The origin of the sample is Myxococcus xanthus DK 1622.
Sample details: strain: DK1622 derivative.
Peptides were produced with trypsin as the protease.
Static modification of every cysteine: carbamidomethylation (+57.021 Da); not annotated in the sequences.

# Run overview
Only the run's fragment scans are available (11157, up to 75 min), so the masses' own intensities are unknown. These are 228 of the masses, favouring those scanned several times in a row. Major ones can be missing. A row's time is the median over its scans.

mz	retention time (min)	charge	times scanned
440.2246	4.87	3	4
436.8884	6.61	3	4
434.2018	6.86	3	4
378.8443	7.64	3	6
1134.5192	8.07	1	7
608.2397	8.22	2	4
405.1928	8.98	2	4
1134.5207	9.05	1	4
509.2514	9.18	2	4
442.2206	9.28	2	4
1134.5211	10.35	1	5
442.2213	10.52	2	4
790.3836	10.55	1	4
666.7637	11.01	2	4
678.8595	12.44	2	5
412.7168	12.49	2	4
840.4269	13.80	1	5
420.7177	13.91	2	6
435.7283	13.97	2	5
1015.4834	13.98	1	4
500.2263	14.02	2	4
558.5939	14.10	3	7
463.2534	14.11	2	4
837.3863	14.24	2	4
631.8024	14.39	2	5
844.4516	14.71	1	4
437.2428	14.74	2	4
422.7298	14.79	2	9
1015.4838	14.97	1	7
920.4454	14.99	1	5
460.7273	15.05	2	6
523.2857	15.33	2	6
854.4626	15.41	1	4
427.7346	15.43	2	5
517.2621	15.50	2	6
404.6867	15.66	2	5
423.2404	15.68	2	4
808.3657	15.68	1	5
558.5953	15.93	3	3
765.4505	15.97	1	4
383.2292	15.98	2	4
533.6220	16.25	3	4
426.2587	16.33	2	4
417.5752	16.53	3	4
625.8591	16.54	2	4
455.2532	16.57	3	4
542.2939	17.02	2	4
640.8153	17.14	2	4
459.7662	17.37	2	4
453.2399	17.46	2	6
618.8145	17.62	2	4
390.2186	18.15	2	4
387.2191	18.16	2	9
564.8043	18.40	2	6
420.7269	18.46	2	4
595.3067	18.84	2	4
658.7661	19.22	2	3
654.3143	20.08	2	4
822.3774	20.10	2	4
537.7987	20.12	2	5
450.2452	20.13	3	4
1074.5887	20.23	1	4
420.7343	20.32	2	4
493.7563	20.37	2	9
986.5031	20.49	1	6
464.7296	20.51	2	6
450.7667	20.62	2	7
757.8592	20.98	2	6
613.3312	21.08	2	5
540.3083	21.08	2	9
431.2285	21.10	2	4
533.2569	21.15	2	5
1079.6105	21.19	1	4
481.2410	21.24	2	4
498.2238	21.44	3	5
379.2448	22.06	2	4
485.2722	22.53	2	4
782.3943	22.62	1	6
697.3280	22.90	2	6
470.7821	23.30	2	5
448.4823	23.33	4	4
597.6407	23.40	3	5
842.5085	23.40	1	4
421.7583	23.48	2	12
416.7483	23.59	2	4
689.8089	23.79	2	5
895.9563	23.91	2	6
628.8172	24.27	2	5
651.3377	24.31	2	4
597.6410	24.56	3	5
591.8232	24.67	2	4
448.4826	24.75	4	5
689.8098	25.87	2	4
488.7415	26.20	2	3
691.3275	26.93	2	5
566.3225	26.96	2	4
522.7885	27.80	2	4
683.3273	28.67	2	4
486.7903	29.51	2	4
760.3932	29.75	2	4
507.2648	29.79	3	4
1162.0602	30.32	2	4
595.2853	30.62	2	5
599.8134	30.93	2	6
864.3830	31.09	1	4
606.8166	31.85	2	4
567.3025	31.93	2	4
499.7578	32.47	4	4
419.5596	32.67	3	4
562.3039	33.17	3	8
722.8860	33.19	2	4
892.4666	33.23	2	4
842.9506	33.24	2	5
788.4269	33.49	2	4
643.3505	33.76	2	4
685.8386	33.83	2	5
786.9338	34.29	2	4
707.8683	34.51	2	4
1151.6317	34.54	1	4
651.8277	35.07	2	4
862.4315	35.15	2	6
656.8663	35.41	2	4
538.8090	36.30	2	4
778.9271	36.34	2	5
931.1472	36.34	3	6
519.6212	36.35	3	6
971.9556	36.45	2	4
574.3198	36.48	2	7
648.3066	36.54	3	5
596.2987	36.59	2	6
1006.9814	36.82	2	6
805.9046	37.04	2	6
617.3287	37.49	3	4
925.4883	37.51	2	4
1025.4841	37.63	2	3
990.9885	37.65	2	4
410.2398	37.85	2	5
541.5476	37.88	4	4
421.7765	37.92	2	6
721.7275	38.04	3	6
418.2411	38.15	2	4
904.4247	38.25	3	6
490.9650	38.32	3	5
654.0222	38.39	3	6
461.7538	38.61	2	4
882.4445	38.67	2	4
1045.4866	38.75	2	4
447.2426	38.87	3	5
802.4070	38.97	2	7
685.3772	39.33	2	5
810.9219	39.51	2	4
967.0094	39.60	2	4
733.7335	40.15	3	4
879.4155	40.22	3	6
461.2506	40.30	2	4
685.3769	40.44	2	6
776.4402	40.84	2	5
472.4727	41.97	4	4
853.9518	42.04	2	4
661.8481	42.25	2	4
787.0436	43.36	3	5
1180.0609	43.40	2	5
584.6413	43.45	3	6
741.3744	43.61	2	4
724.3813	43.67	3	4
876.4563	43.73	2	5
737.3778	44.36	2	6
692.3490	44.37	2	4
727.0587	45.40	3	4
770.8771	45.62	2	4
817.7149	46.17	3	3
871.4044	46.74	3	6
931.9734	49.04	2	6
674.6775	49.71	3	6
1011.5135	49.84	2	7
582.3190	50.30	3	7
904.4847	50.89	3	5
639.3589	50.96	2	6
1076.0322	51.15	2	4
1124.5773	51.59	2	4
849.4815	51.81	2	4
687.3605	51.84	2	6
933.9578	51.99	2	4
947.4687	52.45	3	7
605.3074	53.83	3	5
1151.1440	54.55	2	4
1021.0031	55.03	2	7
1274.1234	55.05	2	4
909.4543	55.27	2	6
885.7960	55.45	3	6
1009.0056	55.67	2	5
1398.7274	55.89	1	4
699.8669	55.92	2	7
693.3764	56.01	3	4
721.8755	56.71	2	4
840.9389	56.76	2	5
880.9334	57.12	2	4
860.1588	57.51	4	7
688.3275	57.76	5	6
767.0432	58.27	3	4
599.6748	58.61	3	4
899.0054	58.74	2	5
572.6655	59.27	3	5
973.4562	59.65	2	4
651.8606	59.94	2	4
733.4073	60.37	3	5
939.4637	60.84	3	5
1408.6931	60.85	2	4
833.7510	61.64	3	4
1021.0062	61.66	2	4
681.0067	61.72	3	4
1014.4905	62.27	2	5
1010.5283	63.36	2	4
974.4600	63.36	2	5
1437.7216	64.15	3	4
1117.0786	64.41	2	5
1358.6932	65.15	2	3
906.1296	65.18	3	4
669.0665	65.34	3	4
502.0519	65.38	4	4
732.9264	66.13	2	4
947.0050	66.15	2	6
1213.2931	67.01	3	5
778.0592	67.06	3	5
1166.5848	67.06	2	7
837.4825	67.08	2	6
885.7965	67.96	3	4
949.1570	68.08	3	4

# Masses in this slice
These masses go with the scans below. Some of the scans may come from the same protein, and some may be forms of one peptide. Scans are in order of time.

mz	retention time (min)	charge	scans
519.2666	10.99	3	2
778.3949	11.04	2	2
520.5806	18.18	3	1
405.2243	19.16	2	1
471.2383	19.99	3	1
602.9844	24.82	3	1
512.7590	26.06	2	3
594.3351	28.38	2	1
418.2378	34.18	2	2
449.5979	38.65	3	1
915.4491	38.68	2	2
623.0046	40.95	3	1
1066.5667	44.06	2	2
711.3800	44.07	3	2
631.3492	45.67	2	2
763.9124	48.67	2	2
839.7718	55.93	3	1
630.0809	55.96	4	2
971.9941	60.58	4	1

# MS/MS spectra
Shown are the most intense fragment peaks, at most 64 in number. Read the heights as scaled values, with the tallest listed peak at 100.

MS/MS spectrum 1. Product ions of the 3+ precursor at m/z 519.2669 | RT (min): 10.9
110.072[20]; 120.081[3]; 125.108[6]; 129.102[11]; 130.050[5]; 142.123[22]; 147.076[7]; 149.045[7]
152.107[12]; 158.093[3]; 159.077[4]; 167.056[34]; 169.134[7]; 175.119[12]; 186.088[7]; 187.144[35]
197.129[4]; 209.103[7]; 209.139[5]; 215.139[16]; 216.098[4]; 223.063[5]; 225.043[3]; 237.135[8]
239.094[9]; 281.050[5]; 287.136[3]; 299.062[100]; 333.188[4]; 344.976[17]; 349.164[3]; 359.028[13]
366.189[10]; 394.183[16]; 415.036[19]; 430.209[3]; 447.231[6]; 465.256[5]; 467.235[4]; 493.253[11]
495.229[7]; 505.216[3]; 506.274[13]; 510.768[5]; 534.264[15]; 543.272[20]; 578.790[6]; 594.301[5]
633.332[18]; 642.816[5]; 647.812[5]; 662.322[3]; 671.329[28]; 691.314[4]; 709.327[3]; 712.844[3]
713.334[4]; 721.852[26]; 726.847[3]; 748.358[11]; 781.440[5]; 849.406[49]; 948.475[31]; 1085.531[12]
Peak labels: 110.07 -> immonium H; 158.09 -> y1-NH3+; 159.08 -> internal TG; 175.12 -> y1+; 186.09 -> internal NA; 187.14 -> a2+; 197.13 -> b2-H2O+; 209.10 -> internal AH; 209.14 -> internal HV-CO; 215.14 -> b2+; 216.10 -> internal TGG; 237.14 -> internal HV; 287.14 -> internal TGGA; 333.19 -> y3+; 430.21 -> y4-NH3+; 447.23 -> y4+; 534.26 -> y5+; 543.27 -> y10++; 578.79 -> y11++; 633.33 -> y6+; 642.82 -> y13++; 662.32 -> y14-H2O++; 671.33 -> y14++; 712.84 -> y15-H2O++; 713.33 -> y15-NH3++; 721.85 -> y15++; 748.36 -> y7+; 849.41 -> y8+; 948.48 -> y9+; 1085.53 -> y10+
Peptide candidates:
  LTGGAAHVTDVSNASR [very strong, 99%]
Protein: Glycerol kinase (glpK, Q1CXI5)

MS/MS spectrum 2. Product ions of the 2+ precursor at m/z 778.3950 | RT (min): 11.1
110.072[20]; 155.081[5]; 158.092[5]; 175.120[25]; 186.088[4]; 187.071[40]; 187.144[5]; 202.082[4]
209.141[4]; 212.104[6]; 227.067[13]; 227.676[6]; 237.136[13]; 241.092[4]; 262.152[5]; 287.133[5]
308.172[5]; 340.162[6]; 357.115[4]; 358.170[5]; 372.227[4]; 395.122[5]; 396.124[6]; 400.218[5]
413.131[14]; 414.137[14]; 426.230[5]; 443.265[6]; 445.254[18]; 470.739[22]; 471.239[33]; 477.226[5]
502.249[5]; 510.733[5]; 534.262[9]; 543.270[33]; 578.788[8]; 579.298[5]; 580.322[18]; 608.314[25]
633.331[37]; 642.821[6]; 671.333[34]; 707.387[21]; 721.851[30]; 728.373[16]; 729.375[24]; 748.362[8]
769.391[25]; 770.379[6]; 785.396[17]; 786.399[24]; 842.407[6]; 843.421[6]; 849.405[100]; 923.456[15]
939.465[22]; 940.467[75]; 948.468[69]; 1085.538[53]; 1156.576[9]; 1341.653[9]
Same neutral mass as scan 1, at another charge and at about the same time. Shared peaks include that scan's y8+, y9+, y10+, y10++, y11++, y13++, y14++ and y15++.
Peak labels: 110.07 -> immonium H; 158.09 -> y1-NH3+; 175.12 -> y1+; 186.09 -> internal NA; 187.14 -> a2+; 202.08 -> internal SN; 209.14 -> internal HV-CO; 237.14 -> internal HV; 262.15 -> y2+; 287.13 -> internal TGGA; 308.17 -> internal AHV; 372.23 -> a5+; 400.22 -> b5+; 534.26 -> y5+; 543.27 -> y10++; 578.79 -> y11++; 580.32 -> a7+; 608.31 -> b7+; 633.33 -> y6+; 642.82 -> y13++; 671.33 -> y14++; 707.39 -> b8+; 721.85 -> y15++; 748.36 -> y7+; 769.39 -> precursor-H2O++; 849.41 -> y8+; 923.46 -> b10+; 948.47 -> y9+; 1085.54 -> y10+; 1156.58 -> y11+; 1341.65 -> y14+
Peptide candidates:
  LTGGAAHVTDVSNASR [very strong, 99%]
Protein: Glycerol kinase (glpK, Q1CXI5)

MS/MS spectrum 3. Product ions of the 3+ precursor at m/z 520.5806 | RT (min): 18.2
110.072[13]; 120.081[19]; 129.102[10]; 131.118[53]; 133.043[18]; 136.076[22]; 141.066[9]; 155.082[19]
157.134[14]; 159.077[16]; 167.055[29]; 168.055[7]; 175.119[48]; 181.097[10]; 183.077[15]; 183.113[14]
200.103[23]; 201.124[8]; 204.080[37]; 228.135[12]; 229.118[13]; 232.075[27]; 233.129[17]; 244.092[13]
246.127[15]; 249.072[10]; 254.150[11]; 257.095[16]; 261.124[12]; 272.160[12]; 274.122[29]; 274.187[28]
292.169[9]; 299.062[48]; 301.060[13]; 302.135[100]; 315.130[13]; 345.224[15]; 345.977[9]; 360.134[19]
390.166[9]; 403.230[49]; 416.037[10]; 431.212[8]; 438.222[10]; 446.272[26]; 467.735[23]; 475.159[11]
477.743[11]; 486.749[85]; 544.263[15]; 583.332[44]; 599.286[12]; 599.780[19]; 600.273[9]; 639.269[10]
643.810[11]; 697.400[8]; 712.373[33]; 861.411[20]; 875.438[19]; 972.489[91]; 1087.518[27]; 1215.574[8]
Peak labels: 110.07 -> immonium H; 133.04 -> immonium C(cam); 136.08 -> immonium Y; 141.07 -> internal TG-H2O; 159.08 -> internal TG; 175.12 -> y1+; 200.10 -> internal AQ; 204.08 -> internal CA-CO; 232.08 -> internal CA; 233.13 -> internal PY-CO; 244.09 -> internal QD; 246.13 -> a2+; 254.15 -> internal TGL-H2O; 261.12 -> internal PY; 272.16 -> internal TGL; 274.12 -> b2+; 292.17 -> y5++; 315.13 -> internal AQD; 345.22 -> y3+; 360.13 -> internal CAQ; 390.17 -> internal PYE; 438.22 -> y7++; 446.27 -> y4+; 475.16 -> internal CAQD; 477.74 -> y8-H2O++; 486.75 -> y8++; 544.26 -> y9++; 583.33 -> y5+; 599.29 -> y10-H2O++; 599.78 -> y10-NH3++; 643.81 -> y11++; 712.37 -> y6+; 875.44 -> y7+; 972.49 -> y8+; 1087.52 -> y9+; 1215.57 -> y10+
Peptide candidates:
  ICAQDPYEHTGLR [very strong, 99%]
Protein: 3-dehydroquinate synthase (MXAN_3521, Q1D6K8)

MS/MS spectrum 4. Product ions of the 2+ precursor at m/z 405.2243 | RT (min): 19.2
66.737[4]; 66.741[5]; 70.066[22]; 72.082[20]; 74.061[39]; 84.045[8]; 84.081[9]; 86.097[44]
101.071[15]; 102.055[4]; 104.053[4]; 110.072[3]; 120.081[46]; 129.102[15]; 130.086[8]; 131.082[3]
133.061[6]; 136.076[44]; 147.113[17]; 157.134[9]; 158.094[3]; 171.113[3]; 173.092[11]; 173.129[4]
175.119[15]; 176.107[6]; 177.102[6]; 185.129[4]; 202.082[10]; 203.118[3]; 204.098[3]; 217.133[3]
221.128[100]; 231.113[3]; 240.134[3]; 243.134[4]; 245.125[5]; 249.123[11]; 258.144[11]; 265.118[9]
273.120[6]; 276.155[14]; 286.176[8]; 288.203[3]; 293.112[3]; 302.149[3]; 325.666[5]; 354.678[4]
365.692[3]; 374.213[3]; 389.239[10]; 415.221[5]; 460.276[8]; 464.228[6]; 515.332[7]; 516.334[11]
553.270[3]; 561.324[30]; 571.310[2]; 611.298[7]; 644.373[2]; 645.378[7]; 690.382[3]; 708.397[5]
Peak labels: 74.06 -> a1+; 84.05 -> immonium E-H2O; 84.08 -> immonium K-NH3; 86.10 -> immonium L/I; 102.06 -> immonium E; 120.08 -> immonium F; 129.10 -> y1-H2O+; 130.09 -> y1-NH3+; 147.11 -> y1+; 157.13 -> internal AL-CO; 173.09 -> internal TA; 185.13 -> internal AL; 221.13 -> a2+; 231.11 -> b2-H2O+; 243.13 -> internal LE; 249.12 -> b2+; 258.14 -> y2-H2O+; 276.16 -> y2+; 286.18 -> internal TAL; 389.24 -> y3+; 415.22 -> internal TALE; 460.28 -> y4+; 561.32 -> y5+; 690.38 -> y6-H2O+; 708.40 -> y6+
Peptide candidates:
  TFTALEK [very strong, 99%]
Protein: 3-dehydroquinate synthase (MXAN_3521, Q1D6K8)

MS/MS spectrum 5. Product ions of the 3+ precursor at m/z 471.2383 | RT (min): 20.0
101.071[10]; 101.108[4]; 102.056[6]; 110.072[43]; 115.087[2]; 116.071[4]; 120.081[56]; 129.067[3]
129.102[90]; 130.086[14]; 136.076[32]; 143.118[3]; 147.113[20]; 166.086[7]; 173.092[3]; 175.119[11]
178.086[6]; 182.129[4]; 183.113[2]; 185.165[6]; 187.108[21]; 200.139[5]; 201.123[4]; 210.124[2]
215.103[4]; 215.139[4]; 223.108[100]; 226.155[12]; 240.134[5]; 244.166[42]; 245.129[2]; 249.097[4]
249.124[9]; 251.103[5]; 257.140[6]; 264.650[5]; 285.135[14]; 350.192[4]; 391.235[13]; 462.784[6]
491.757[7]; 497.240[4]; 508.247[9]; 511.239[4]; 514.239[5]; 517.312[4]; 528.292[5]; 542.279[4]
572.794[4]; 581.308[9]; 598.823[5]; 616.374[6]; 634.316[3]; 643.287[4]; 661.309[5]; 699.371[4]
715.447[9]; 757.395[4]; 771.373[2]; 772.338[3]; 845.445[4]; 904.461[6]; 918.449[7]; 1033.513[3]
Peak labels: 101.07 -> immonium Q; 101.11 -> immonium K; 102.06 -> immonium E; 110.07 -> immonium H; 120.08 -> immonium F; 129.10 -> y1-H2O+; 130.09 -> y1-NH3+; 136.08 -> immonium Y; 147.11 -> y1+; 223.11 -> a2+; 226.16 -> y2-H2O+; 244.17 -> y2+; 245.13 -> internal FP; 249.12 -> internal FT; 251.10 -> b2+; 257.14 -> internal HF-CO; 264.65 -> y4++; 285.14 -> internal HF; 391.24 -> y3+; 508.25 -> b4+; 511.24 -> b8++; 514.24 -> internal FTQH; 528.29 -> y4+; 572.79 -> y9-NH3++; 581.31 -> y9++; 757.40 -> y6+; 904.46 -> y7+; 1033.51 -> y8+
Peptide candidates:
  SYKEFTQHFPK [very strong, 99%]
Protein: Glycerol kinase (glpK, Q1CXI5)

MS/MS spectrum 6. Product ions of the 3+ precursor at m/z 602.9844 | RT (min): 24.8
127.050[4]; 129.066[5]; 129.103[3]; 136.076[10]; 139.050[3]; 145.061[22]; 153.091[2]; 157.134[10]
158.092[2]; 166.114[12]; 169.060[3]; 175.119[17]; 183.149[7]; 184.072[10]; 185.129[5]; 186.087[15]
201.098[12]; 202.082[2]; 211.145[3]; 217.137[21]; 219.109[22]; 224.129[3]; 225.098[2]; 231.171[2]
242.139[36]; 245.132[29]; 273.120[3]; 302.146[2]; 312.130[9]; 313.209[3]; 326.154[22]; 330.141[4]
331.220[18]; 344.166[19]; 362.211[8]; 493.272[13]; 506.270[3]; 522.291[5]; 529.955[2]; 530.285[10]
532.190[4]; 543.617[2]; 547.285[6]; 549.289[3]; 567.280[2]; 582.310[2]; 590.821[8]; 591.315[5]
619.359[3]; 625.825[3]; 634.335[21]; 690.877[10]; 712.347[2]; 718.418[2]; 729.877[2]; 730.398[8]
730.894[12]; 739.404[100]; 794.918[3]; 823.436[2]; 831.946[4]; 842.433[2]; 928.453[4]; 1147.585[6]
Peak labels: 127.05 -> b2-H2O+; 145.06 -> b2+; 157.13 -> internal AI-CO; 158.09 -> y1-NH3+; 166.11 -> y2++; 175.12 -> y1+; 183.15 -> internal PL-CO; 184.07 -> b3-H2O+; 185.13 -> internal AI; 186.09 -> internal GQ; 202.08 -> b3+; 211.15 -> internal PL; 225.10 -> internal SH; 273.12 -> internal SGQ; 302.15 -> a4+; 312.13 -> b4-H2O+; 313.21 -> y2-H2O+; 330.14 -> b4+; 331.22 -> y2+; 506.27 -> internal PLSHA; 522.29 -> y8++; 582.31 -> y9-NH3++; 590.82 -> y9++; 619.36 -> internal PLSHAI; 625.83 -> y10-NH3++; 634.34 -> y10++; 690.88 -> y11++; 730.40 -> y12-H2O++; 730.89 -> y12-NH3++; 739.40 -> y12++; 794.92 -> y13-NH3++; 823.44 -> y14-NH3++; 831.95 -> y14++; 842.43 -> y6-NH3+
Peptide candidates:
  GSGQPLSHAIVWQDRR [very strong, 99%]
Protein: Glycerol kinase (glpK, Q1CXI5)

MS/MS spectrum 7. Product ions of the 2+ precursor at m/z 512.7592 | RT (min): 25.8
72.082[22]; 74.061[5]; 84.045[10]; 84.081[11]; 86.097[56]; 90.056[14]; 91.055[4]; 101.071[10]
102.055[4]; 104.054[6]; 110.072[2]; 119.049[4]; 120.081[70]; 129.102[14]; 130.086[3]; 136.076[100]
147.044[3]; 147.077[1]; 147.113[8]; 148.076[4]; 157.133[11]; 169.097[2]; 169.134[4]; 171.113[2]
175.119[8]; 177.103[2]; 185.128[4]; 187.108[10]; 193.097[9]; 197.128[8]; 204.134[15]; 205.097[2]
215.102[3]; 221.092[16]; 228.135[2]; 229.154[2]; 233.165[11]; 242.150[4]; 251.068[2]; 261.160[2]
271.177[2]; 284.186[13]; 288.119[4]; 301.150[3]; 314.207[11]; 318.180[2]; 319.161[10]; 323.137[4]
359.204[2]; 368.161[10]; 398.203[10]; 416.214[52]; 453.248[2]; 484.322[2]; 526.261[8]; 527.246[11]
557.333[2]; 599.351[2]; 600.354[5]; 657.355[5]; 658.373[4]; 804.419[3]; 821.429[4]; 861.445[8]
Peak labels: 84.05 -> immonium Q-NH3; 84.08 -> immonium K-NH3; 86.10 -> immonium L/I; 101.07 -> immonium Q; 120.08 -> immonium F; 129.10 -> y1-H2O+; 130.09 -> y1-NH3+; 136.08 -> immonium Y; 147.11 -> y1+; 177.10 -> internal GF-CO; 187.11 -> y2-NH3+; 193.10 -> a2+; 204.13 -> y2+; 205.10 -> internal GF; 221.09 -> b2+; 233.17 -> internal FI-CO; 242.15 -> internal IQ; 261.16 -> internal FI; 301.15 -> y3-H2O+; 318.18 -> internal GFI; 319.16 -> y3+; 368.16 -> b3+; 398.20 -> y4-H2O+; 416.21 -> y4+; 526.26 -> y5-H2O+; 527.25 -> y5-NH3+; 657.36 -> y6+; 804.42 -> y7+; 861.45 -> y8+
Peptide candidates:
  YGFIQPDGK [very strong, 99%]
Protein: Conserved domain protein (MXAN_5024, Q1D2E4)

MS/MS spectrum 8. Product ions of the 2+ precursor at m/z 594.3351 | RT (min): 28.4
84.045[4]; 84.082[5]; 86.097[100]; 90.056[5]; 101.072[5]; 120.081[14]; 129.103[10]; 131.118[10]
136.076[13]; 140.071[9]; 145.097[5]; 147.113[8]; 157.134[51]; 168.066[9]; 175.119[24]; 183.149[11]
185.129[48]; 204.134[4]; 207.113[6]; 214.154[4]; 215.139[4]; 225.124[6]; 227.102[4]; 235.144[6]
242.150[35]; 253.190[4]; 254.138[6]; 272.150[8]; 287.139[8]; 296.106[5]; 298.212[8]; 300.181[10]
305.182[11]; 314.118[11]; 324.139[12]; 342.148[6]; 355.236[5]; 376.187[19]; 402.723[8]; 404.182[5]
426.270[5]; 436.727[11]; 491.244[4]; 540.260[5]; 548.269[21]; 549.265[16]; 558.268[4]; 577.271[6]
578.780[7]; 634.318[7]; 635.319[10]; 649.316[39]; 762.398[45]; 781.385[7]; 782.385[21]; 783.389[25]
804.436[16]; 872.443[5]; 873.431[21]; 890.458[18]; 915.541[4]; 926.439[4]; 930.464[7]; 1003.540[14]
Peak labels: 84.05 -> immonium E-H2O; 84.08 -> immonium K-NH3; 86.10 -> immonium L/I; 101.07 -> immonium Q; 129.10 -> y1-H2O+; 147.11 -> y1+; 157.13 -> a2+; 185.13 -> b2+; 214.15 -> internal IQ-CO; 215.14 -> internal LT; 242.15 -> internal IQ; 298.21 -> b3+; 305.18 -> y3+; 355.24 -> internal IIQ; 426.27 -> b4+; 436.73 -> y9-H2O++; 491.24 -> y5+; 548.27 -> y6+; 649.32 -> y7+; 762.40 -> y8+; 872.44 -> y9-H2O+; 873.43 -> y9-NH3+; 890.46 -> y9+; 1003.54 -> y10+
Peptide candidates:
  AIIQLTGGESAK [very strong, 99%]
Protein: 3-dehydroquinate synthase (MXAN_3521, Q1D6K8)

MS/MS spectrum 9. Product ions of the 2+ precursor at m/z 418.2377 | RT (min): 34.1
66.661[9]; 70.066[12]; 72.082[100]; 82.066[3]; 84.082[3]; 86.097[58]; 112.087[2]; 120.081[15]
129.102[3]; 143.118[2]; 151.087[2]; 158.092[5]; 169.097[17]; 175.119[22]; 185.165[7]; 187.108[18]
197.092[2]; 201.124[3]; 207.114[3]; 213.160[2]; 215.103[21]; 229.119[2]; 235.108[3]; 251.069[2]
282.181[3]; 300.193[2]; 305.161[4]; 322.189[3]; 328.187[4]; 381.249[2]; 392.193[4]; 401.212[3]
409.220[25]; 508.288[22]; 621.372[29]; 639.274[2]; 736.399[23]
Peak labels: 72.08 -> immonium V; 86.10 -> immonium L/I; 112.09 -> immonium R-NH3; 120.08 -> immonium F; 158.09 -> y1-NH3+; 175.12 -> y1+; 185.17 -> internal LV-CO; 187.11 -> a2+; 197.09 -> b2-H2O+; 201.12 -> internal DL-CO; 207.11 -> internal SF-CO; 213.16 -> internal LV; 215.10 -> b2+; 229.12 -> internal DL; 235.11 -> internal SF; 300.19 -> a3+; 305.16 -> y2-NH3+; 322.19 -> y2+; 328.19 -> b3+; 392.19 -> y3-NH3+; 409.22 -> y3+; 508.29 -> y4+; 621.37 -> y5+; 736.40 -> y6+
Peptide candidates:
  VDLVSFR [very strong, 99%]
Protein: Conserved domain protein (MXAN_5024, Q1D2E4)

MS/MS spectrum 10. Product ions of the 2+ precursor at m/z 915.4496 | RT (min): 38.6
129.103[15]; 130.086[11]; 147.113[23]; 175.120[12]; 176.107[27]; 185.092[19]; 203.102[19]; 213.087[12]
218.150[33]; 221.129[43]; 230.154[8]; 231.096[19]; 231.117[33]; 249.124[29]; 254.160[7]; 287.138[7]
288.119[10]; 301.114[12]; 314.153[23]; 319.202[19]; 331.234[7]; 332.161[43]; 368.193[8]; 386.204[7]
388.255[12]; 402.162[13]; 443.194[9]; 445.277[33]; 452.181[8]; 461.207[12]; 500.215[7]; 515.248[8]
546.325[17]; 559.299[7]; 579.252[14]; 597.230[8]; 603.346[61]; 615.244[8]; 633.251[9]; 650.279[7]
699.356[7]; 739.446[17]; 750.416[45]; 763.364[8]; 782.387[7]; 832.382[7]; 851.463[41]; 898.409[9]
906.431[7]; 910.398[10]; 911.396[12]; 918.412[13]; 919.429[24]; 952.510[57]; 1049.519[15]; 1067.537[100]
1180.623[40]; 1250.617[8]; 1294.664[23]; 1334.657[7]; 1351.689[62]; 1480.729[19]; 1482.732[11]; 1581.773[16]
Peak labels: 129.10 -> y1-H2O+; 130.09 -> y1-NH3+; 147.11 -> y1+; 185.09 -> internal TT-H2O; 203.10 -> internal TT; 213.09 -> internal TE-H2O; 218.15 -> y2+; 221.13 -> a2+; 231.10 -> internal TE; 249.12 -> b2+; 288.12 -> internal TEG; 301.11 -> internal EGN; 331.23 -> y3+; 332.16 -> b3-H2O+; 388.26 -> y4+; 402.16 -> internal TEGN; 445.28 -> y5+; 461.21 -> b4-H2O+; 546.33 -> y6+; 603.35 -> y7+; 633.25 -> b6-NH3+; 650.28 -> b6+; 750.42 -> y8+; 763.36 -> b7+; 782.39 -> y16-H2O++; 851.46 -> y9+; 952.51 -> y10+; 1049.52 -> y11-H2O+; 1067.54 -> y11+; 1180.62 -> y12+; 1294.66 -> y13+; 1334.66 -> y14-NH3+; 1351.69 -> y14+; 1480.73 -> y15+; 1581.77 -> y16+
Peptide candidates:
  FTTEGNLDTTFGTGGIAK [very strong, 99%]
Protein: Conserved domain protein (MXAN_5024, Q1D2E4)

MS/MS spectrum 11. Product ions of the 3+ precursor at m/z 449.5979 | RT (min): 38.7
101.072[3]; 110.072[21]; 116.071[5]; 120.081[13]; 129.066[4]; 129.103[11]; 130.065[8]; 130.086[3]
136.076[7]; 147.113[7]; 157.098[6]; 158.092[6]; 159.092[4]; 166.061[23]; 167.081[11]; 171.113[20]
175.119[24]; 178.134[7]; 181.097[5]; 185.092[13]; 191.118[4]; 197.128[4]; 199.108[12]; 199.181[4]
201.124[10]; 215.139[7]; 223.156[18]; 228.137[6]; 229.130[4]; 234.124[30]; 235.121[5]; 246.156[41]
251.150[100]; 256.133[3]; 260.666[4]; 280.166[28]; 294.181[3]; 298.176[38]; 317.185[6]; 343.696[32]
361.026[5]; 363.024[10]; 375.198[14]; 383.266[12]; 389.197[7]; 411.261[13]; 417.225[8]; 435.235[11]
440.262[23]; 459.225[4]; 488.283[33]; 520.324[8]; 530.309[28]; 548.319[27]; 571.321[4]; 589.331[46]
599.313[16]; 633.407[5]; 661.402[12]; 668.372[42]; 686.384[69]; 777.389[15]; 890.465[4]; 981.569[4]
Peak labels: 110.07 -> immonium H; 157.10 -> internal PS-CO; 158.09 -> y1-NH3+; 167.08 -> internal PS-H2O; 171.11 -> internal PT-CO; 175.12 -> y1+; 181.10 -> internal PT-H2O; 185.09 -> internal PS; 197.13 -> internal TL-H2O; 199.11 -> internal PT; 201.12 -> internal SL; 215.14 -> internal TL; 223.16 -> a2+; 229.13 -> y2-NH3+; 235.12 -> internal HP; 246.16 -> y2+; 251.15 -> b2+; 280.17 -> internal PSL-H2O; 298.18 -> internal PSL; 343.70 -> y6++; 375.20 -> y3+; 411.26 -> internal PSLI; 417.23 -> b4-H2O+; 435.24 -> b4+; 488.28 -> y4+; 520.32 -> a5+; 530.31 -> b5-H2O+; 548.32 -> b5+; 571.32 -> y5-H2O+; 589.33 -> y5+; 633.41 -> a6+; 661.40 -> b6+; 668.37 -> y6-H2O+; 686.38 -> y6+; 981.57 -> y9-H2O+
Peptide candidates:
  LHPSLIPTLEAR [very strong, 99%]
Protein: 3-dehydroquinate synthase (MXAN_3521, Q1D6K8)

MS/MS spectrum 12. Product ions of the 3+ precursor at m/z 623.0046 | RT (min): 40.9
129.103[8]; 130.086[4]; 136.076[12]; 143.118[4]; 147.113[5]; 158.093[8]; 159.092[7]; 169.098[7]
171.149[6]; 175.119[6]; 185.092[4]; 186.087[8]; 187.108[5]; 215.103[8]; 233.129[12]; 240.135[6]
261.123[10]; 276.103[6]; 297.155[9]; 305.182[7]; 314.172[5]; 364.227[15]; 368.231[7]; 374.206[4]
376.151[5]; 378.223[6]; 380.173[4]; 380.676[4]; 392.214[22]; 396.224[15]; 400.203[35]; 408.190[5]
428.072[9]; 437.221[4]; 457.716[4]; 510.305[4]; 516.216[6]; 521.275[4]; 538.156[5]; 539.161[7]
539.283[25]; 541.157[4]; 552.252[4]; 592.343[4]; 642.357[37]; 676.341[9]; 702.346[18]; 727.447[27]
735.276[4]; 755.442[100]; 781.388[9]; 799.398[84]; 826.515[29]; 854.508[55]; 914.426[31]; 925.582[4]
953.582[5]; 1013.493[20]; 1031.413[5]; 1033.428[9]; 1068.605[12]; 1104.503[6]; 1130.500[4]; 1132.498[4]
Peak labels: 129.10 -> y1-H2O+; 130.09 -> y1-NH3+; 136.08 -> immonium Y; 147.11 -> y1+; 187.11 -> internal VD-CO; 215.10 -> internal VD; 233.13 -> internal PY-CO; 261.12 -> internal PY; 305.18 -> y3+; 314.17 -> internal VVD; 374.21 -> y4-H2O+; 376.15 -> internal DPY; 378.22 -> b7++; 392.21 -> y4+; 400.20 -> y7++; 408.19 -> internal PYF; 457.72 -> y8++; 521.28 -> y5-H2O+; 539.28 -> y5+; 642.36 -> b6+; 702.35 -> y6+; 727.45 -> a7+; 755.44 -> b7+; 781.39 -> y7-H2O+; 799.40 -> y7+; 826.52 -> a8+; 854.51 -> b8+; 914.43 -> y8+; 925.58 -> a9+; 953.58 -> b9+; 1013.49 -> y9+; 1068.61 -> b10+
Peptide candidates:
  VREVTGLVVDPYFSGTK [very strong, 99%]
Protein: Glycerol kinase (glpK, Q1CXI5)

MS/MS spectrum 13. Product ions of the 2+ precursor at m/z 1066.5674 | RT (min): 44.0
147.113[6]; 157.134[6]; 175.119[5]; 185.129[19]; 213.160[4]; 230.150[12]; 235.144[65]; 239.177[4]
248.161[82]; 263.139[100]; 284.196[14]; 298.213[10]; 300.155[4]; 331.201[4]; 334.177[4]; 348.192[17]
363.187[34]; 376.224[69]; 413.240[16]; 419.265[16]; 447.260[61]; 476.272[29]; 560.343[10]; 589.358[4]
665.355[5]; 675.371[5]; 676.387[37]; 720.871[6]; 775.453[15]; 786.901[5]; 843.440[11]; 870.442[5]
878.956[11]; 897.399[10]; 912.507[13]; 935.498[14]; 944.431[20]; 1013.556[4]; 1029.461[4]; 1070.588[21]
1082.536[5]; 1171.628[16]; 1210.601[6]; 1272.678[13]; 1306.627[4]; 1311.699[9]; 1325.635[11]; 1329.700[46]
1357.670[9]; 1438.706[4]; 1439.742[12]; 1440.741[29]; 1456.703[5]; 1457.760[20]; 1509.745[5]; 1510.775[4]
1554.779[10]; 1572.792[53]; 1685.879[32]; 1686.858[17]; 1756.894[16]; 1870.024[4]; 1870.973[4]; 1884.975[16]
Peak labels: 147.11 -> y1+; 157.13 -> internal LA-CO; 185.13 -> internal LA; 213.16 -> internal VL; 230.15 -> y2-H2O+; 235.14 -> a2+; 248.16 -> y2+; 263.14 -> b2+; 284.20 -> internal VLA; 298.21 -> internal LAL; 300.16 -> internal ALD; 363.19 -> y3+; 376.22 -> b3+; 413.24 -> internal LALD; 419.27 -> a4+; 447.26 -> b4+; 476.27 -> y4+; 560.34 -> b5+; 589.36 -> y5+; 665.36 -> y13++; 675.37 -> b6+; 676.39 -> y6+; 720.87 -> y14-NH3++; 775.45 -> y7+; 786.90 -> y15++; 843.44 -> y16++; 870.44 -> y17-NH3++; 878.96 -> y17++; 912.51 -> y8+; 935.50 -> y18++; 1013.56 -> y9+; 1070.59 -> y10+; 1171.63 -> y11+; 1272.68 -> y12+; 1311.70 -> y13-H2O+; 1329.70 -> y13+; 1357.67 -> b13+; 1440.74 -> y14-NH3+; 1457.76 -> y14+; 1554.78 -> y15-H2O+; 1572.79 -> y15+; 1685.88 -> y16+; 1756.89 -> y17+; 1884.98 -> b18+
Peptide candidates:
  YVLALDQGTTGTHVSILDTK [very strong, 99%]
Protein: Glycerol kinase (glpK, Q1CXI5)

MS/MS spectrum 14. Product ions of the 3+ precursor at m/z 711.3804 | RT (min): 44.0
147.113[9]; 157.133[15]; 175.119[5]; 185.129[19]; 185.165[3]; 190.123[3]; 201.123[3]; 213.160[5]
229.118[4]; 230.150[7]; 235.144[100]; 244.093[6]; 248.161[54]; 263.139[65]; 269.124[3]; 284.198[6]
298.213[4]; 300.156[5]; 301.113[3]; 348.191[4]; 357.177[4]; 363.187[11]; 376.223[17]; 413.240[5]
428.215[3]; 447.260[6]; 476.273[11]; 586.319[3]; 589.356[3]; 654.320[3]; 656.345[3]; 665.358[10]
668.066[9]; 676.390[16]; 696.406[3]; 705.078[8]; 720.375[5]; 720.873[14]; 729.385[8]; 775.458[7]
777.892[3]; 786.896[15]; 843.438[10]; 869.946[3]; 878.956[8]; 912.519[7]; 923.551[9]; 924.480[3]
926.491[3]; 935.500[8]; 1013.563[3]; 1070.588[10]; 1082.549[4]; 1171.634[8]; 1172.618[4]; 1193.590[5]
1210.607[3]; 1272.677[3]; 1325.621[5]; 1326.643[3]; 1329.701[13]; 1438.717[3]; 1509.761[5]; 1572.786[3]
The same neutral mass as scan 13, at another charge and at about the same time. Recurring here: that scan's y12+, y13+, y13++, y15+, y15++, y16++, y17++ and y18++.
Peak labels: 147.11 -> y1+; 157.13 -> internal LA-CO; 185.13 -> internal LA; 185.17 -> internal VL-CO; 201.12 -> internal SI; 213.16 -> internal VL; 229.12 -> internal LD; 230.15 -> y2-H2O+; 235.14 -> a2+; 244.09 -> internal DQ; 248.16 -> y2+; 263.14 -> b2+; 284.20 -> internal VLA; 298.21 -> internal LAL; 300.16 -> internal ALD; 301.11 -> internal DQG; 357.18 -> internal LDQ; 363.19 -> y3+; 376.22 -> b3+; 413.24 -> internal LALD; 428.22 -> internal ALDQ; 447.26 -> b4+; 476.27 -> y4+; 586.32 -> y11++; 589.36 -> y5+; 656.35 -> y13-H2O++; 665.36 -> y13++; 676.39 -> y6+; 720.87 -> y14-NH3++; 729.39 -> y14++; 775.46 -> y7+; 777.89 -> y15-H2O++; 786.90 -> y15++; 843.44 -> y16++; 869.95 -> y17-H2O++; 878.96 -> y17++; 912.52 -> y8+; 926.49 -> y18-H2O++; 935.50 -> y18++; 1013.56 -> y9+; 1070.59 -> y10+; 1171.63 -> y11+; 1272.68 -> y12+; 1329.70 -> y13+; 1572.79 -> y15+
Peptide candidates:
  YVLALDQGTTGTHVSILDTK [very strong, 99%]
Protein: Glycerol kinase (glpK, Q1CXI5)

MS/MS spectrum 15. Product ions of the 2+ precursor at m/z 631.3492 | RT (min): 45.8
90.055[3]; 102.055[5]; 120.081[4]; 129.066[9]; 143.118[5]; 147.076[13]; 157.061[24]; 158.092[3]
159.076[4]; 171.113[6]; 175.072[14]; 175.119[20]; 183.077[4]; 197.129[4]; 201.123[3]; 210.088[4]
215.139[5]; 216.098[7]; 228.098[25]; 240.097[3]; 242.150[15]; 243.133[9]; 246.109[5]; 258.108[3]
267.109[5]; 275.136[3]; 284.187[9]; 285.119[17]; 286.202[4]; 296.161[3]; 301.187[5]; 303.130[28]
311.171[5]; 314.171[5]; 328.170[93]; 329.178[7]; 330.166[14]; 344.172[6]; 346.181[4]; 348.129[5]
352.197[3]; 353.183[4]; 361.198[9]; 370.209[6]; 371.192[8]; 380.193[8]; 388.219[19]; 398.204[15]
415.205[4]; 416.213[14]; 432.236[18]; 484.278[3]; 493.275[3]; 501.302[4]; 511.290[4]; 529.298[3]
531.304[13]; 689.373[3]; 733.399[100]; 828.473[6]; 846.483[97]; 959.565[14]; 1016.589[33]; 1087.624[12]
Peak labels: 129.07 -> internal AG; 143.12 -> internal GL-CO; 147.08 -> a2+; 157.06 -> b2-H2O+; 158.09 -> y1-NH3+; 159.08 -> internal SA; 171.11 -> internal GL; 175.07 -> b2+; 175.12 -> y1+; 197.13 -> internal LT-H2O; 201.12 -> internal TV; 215.14 -> internal LT; 216.10 -> internal SAG; 228.10 -> b3-H2O+; 242.15 -> internal AGL; 246.11 -> b3+; 275.14 -> a4+; 285.12 -> b4-H2O+; 303.13 -> b4+; 344.17 -> y2-NH3+; 361.20 -> y2+; 388.22 -> a5+; 398.20 -> b5-H2O+; 415.21 -> y3-NH3+; 416.21 -> b5+; 432.24 -> y3+; 501.30 -> a6+; 511.29 -> b6-H2O+; 529.30 -> b6+; 531.30 -> y4+; 733.40 -> y6+; 828.47 -> y7-H2O+; 846.48 -> y7+; 959.57 -> y8+; 1016.59 -> y9+; 1087.62 -> y10+
Peptide candidates:
  SSAGLLTTVAWR [very strong, 99%]
Protein: Glycerol kinase (glpK, Q1CXI5)

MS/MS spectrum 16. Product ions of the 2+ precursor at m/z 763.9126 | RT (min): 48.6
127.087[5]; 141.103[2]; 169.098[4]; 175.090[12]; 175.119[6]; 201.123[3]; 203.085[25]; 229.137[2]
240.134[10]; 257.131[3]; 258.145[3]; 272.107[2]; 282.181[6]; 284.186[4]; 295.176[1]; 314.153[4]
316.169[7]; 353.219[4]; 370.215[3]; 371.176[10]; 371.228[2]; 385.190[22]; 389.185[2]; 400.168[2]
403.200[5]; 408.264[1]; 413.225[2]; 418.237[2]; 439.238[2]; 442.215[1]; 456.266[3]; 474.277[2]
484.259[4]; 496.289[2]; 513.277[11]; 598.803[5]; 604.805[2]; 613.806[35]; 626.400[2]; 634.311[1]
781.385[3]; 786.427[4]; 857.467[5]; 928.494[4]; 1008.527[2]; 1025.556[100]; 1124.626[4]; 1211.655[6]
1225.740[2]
Peak labels: 141.10 -> internal PA-CO; 169.10 -> internal PA; 175.09 -> a2+; 175.12 -> y1+; 201.12 -> internal LS; 203.09 -> b2+; 240.13 -> internal PAA; 316.17 -> b3+; 371.18 -> internal CLP; 385.19 -> b4-H2O+; 400.17 -> internal PAAC; 403.20 -> b4+; 442.22 -> internal ACLP; 484.26 -> b5-H2O+; 496.29 -> y4-NH3+; 513.28 -> y9++; 626.40 -> y5+; 786.43 -> y6+; 857.47 -> y7+; 1008.53 -> y9-NH3+; 1025.56 -> y9+; 1124.63 -> y10+; 1211.66 -> y11+
Peptide candidates:
  AMLSVPAACLPQIR [very strong, 99%]
Protein: Glycerol kinase (glpK, Q1CXI5)

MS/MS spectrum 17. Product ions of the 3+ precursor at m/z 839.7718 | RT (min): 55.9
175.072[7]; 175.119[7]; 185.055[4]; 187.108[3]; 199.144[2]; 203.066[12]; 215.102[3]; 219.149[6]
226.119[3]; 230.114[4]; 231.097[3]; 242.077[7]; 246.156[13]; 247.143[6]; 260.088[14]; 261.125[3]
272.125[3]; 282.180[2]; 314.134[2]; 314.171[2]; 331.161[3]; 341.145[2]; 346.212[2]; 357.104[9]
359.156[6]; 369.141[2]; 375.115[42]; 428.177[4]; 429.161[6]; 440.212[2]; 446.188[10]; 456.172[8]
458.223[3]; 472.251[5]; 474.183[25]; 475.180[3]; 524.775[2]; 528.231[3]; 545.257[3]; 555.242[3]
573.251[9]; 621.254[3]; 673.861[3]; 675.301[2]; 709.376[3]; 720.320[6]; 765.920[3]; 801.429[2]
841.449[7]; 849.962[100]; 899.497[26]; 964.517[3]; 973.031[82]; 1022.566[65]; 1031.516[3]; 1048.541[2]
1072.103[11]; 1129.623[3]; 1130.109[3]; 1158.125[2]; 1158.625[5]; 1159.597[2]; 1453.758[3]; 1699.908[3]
Peak labels: 175.07 -> a2+; 175.12 -> y1+; 185.06 -> b2-H2O+; 187.11 -> internal DV-CO; 199.14 -> internal VV; 203.07 -> b2+; 215.10 -> internal DV; 219.15 -> internal VF-CO; 226.12 -> internal GAP; 242.08 -> b3-H2O+; 246.16 -> y2+; 247.14 -> internal VF; 260.09 -> b3+; 272.13 -> internal GDV; 282.18 -> internal PAL; 314.17 -> internal DVV; 346.21 -> internal VVF; 357.10 -> b4-H2O+; 359.16 -> internal SGDV; 375.12 -> b4+; 446.19 -> a5+; 456.17 -> b5-H2O+; 472.25 -> y4+; 474.18 -> b5+; 524.78 -> y8++; 545.26 -> a6+; 555.24 -> b6-H2O+; 573.25 -> b6+; 673.86 -> y12++; 709.38 -> y13++; 720.32 -> b7+; 765.92 -> y14++; 801.43 -> y15++; 841.45 -> y16-NH3++; 849.96 -> y16++; 899.50 -> y17++; 964.52 -> y18-NH3++; 973.03 -> y18++; 1022.57 -> y19++; 1031.52 -> y8-NH3+; 1048.54 -> y8+; 1072.10 -> y20++; 1129.62 -> y21++; 1158.13 -> y22++; 1158.63 -> y22++ M+1
Peptide candidates:
  DSGDVVFVPALAGLGAPHWRPEAR [very strong, 99%]
Protein: Glycerol kinase (glpK, Q1CXI5)

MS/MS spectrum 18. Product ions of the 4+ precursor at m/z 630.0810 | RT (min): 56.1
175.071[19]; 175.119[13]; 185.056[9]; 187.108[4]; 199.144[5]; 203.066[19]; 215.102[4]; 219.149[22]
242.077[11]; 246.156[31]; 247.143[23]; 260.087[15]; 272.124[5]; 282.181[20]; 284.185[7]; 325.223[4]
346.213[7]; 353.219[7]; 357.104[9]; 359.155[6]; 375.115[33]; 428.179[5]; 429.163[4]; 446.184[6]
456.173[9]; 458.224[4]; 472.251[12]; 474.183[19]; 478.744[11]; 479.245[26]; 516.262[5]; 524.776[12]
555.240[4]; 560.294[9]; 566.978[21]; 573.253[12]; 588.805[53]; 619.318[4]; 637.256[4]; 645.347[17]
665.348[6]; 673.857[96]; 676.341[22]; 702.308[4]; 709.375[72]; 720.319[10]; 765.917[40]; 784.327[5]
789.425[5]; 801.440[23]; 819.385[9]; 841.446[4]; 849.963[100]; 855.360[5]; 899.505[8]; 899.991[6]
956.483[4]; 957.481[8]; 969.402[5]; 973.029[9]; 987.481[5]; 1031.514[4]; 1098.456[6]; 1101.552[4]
Same neutral mass as scan 17, at another charge and at about the same time. The peaks in common include scan 17's y8++, y12++, y13++, y14++, y15++, y16++, y17++ and y18++.
Peak labels: 175.07 -> a2+; 175.12 -> y1+; 185.06 -> b2-H2O+; 187.11 -> internal DV-CO; 199.14 -> internal VV; 203.07 -> b2+; 215.10 -> internal DV; 219.15 -> internal VF-CO; 242.08 -> b3-H2O+; 246.16 -> y2+; 247.14 -> internal VF; 260.09 -> b3+; 272.12 -> internal GDV; 282.18 -> internal PAL; 346.21 -> internal VVF; 353.22 -> internal PALA; 357.10 -> b4-H2O+; 359.16 -> internal SGDV; 375.12 -> b4+; 456.17 -> b5-H2O+; 472.25 -> y4+; 474.18 -> b5+; 516.26 -> y8-NH3++; 524.78 -> y8++; 555.24 -> b6-H2O+; 560.29 -> y9++; 566.98 -> y16+++; 573.25 -> b6+; 588.81 -> y10++; 645.35 -> y11++; 665.35 -> y12-NH3++; 673.86 -> y12++; 702.31 -> b7-H2O+; 709.38 -> y13++; 720.32 -> b7+; 765.92 -> y14++; 801.44 -> y15++; 819.39 -> b8+; 841.45 -> y16-NH3++; 849.96 -> y16++; 899.51 -> y17++; 973.03 -> y18++; 987.48 -> b10+; 1031.51 -> y8-NH3+
Peptide candidates:
  DSGDVVFVPALAGLGAPHWRPEAR [very strong, 99%]
Protein: Glycerol kinase (glpK, Q1CXI5)
Likely interfering peptide: DRYSDFANEIGFAPER, 3+, precursor 629.63. Ions: 619.32 -> y5+; 637.26 -> b5+; 676.34 -> y6+; 784.33 -> b6+; 789.43 -> y7+; 855.36 -> b7+; 969.40 -> b8+; 1098.46 -> b9+

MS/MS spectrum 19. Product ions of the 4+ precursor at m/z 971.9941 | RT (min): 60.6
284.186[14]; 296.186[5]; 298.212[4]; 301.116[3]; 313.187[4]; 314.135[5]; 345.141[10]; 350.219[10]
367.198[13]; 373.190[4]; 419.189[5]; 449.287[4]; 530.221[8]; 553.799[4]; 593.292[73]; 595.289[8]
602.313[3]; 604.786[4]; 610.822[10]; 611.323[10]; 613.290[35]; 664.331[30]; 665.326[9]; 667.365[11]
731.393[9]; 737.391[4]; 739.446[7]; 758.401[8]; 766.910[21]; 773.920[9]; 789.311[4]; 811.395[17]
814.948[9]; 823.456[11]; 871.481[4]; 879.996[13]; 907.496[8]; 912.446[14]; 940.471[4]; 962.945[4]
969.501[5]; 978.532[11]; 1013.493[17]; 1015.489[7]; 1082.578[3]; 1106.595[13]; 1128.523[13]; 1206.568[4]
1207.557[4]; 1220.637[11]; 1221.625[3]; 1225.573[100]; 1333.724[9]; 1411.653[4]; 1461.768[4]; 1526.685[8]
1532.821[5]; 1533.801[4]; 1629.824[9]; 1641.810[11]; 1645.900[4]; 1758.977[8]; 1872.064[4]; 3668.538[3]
Peak labels: 298.21 -> internal ALL; 301.12 -> internal QDG; 313.19 -> internal IQA; 314.14 -> internal PDT; 345.14 -> internal TQD; 350.22 -> b3+; 367.20 -> y3+; 373.19 -> internal LMQ; 449.29 -> b4+; 553.80 -> b12++; 593.29 -> y5+; 602.31 -> b13-NH3++; 610.82 -> b13++; 611.32 -> b13++ M+1; 613.29 -> y11++; 664.33 -> y6+; 667.37 -> b14++; 731.39 -> b15++; 737.39 -> b8+; 758.40 -> b16-NH3++; 766.91 -> b16++; 811.40 -> y7+; 814.95 -> b17-NH3++; 823.46 -> b17++; 871.48 -> b18-NH3++; 880.00 -> b18++; 907.50 -> b10+; 912.45 -> y8+; 978.53 -> b11+; 1013.49 -> y9+; 1106.60 -> b12+; 1128.52 -> y10+; 1207.56 -> y11-H2O+; 1220.64 -> b13+; 1225.57 -> y11+; 1333.72 -> b14+; 1461.77 -> b15+; 1532.82 -> b16+; 1645.90 -> b17+; 1758.98 -> b18+; 1872.06 -> b19+
Peptide candidates:
  VLHVGSGSLGAQNIQALLLMQTQDGQPDTTFAPEGYK [very strong, 99%]
Protein: Conserved domain protein (MXAN_5024, Q1D2E4)

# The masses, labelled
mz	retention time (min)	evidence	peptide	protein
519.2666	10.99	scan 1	LTGGAAHVTDVSNASR	glpK
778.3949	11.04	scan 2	LTGGAAHVTDVSNASR	glpK
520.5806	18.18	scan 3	ICAQDPYEHTGLR	3-dehydroquinate synthase (Q1D6K8)
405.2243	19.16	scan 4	TFTALEK	3-dehydroquinate synthase (Q1D6K8)
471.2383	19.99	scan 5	SYKEFTQHFPK	glpK
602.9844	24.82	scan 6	GSGQPLSHAIVWQDRR	glpK
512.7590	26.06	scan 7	YGFIQPDGK	Conserved domain protein (Q1D2E4)
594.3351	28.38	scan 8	AIIQLTGGESAK	3-dehydroquinate synthase (Q1D6K8)
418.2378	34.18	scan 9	VDLVSFR	Conserved domain protein (Q1D2E4)
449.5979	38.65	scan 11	LHPSLIPTLEAR	3-dehydroquinate synthase (Q1D6K8)
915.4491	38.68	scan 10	FTTEGNLDTTFGTGGIAK	Conserved domain protein (Q1D2E4)
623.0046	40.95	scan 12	VREVTGLVVDPYFSGTK	glpK
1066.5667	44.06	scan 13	YVLALDQGTTGTHVSILDTK	glpK
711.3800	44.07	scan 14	YVLALDQGTTGTHVSILDTK	glpK
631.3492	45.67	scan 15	SSAGLLTTVAWR	glpK
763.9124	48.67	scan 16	AMLSVPAACLPQIR	glpK
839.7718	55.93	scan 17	DSGDVVFVPALAGLGAPHWRPEAR	glpK
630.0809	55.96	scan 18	DSGDVVFVPALAGLGAPHWRPEAR	glpK
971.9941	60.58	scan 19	VLHVGSGSLGAQNIQALLLMQTQDGQPDTTFAPEGYK	Conserved domain protein (Q1D2E4)

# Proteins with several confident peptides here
- Scans 1, 2, 5, 6, 12, 13, 14, 15, 16, 17 and 18: 8 peptides of Glycerol kinase (glpK, Q1CXI5). These scans cover residues 6-25, 32-42, 93-108, 125-141, 174-189, 206-219, 283-294 and 341-364 of its 496 residues.
- Scans 3, 4, 8 and 11: 4 peptides of 3-dehydroquinate synthase (MXAN_3521, Q1D6K8). These scans cover residues 11-22, 26-44 and 184-196 of its 326 residues.
- Scans 7, 9, 10 and 19: 4 peptides of Conserved domain protein (MXAN_5024, Q1D2E4). These scans cover residues 168-176, 263-269, 308-344 and 444-461 of its 493 residues.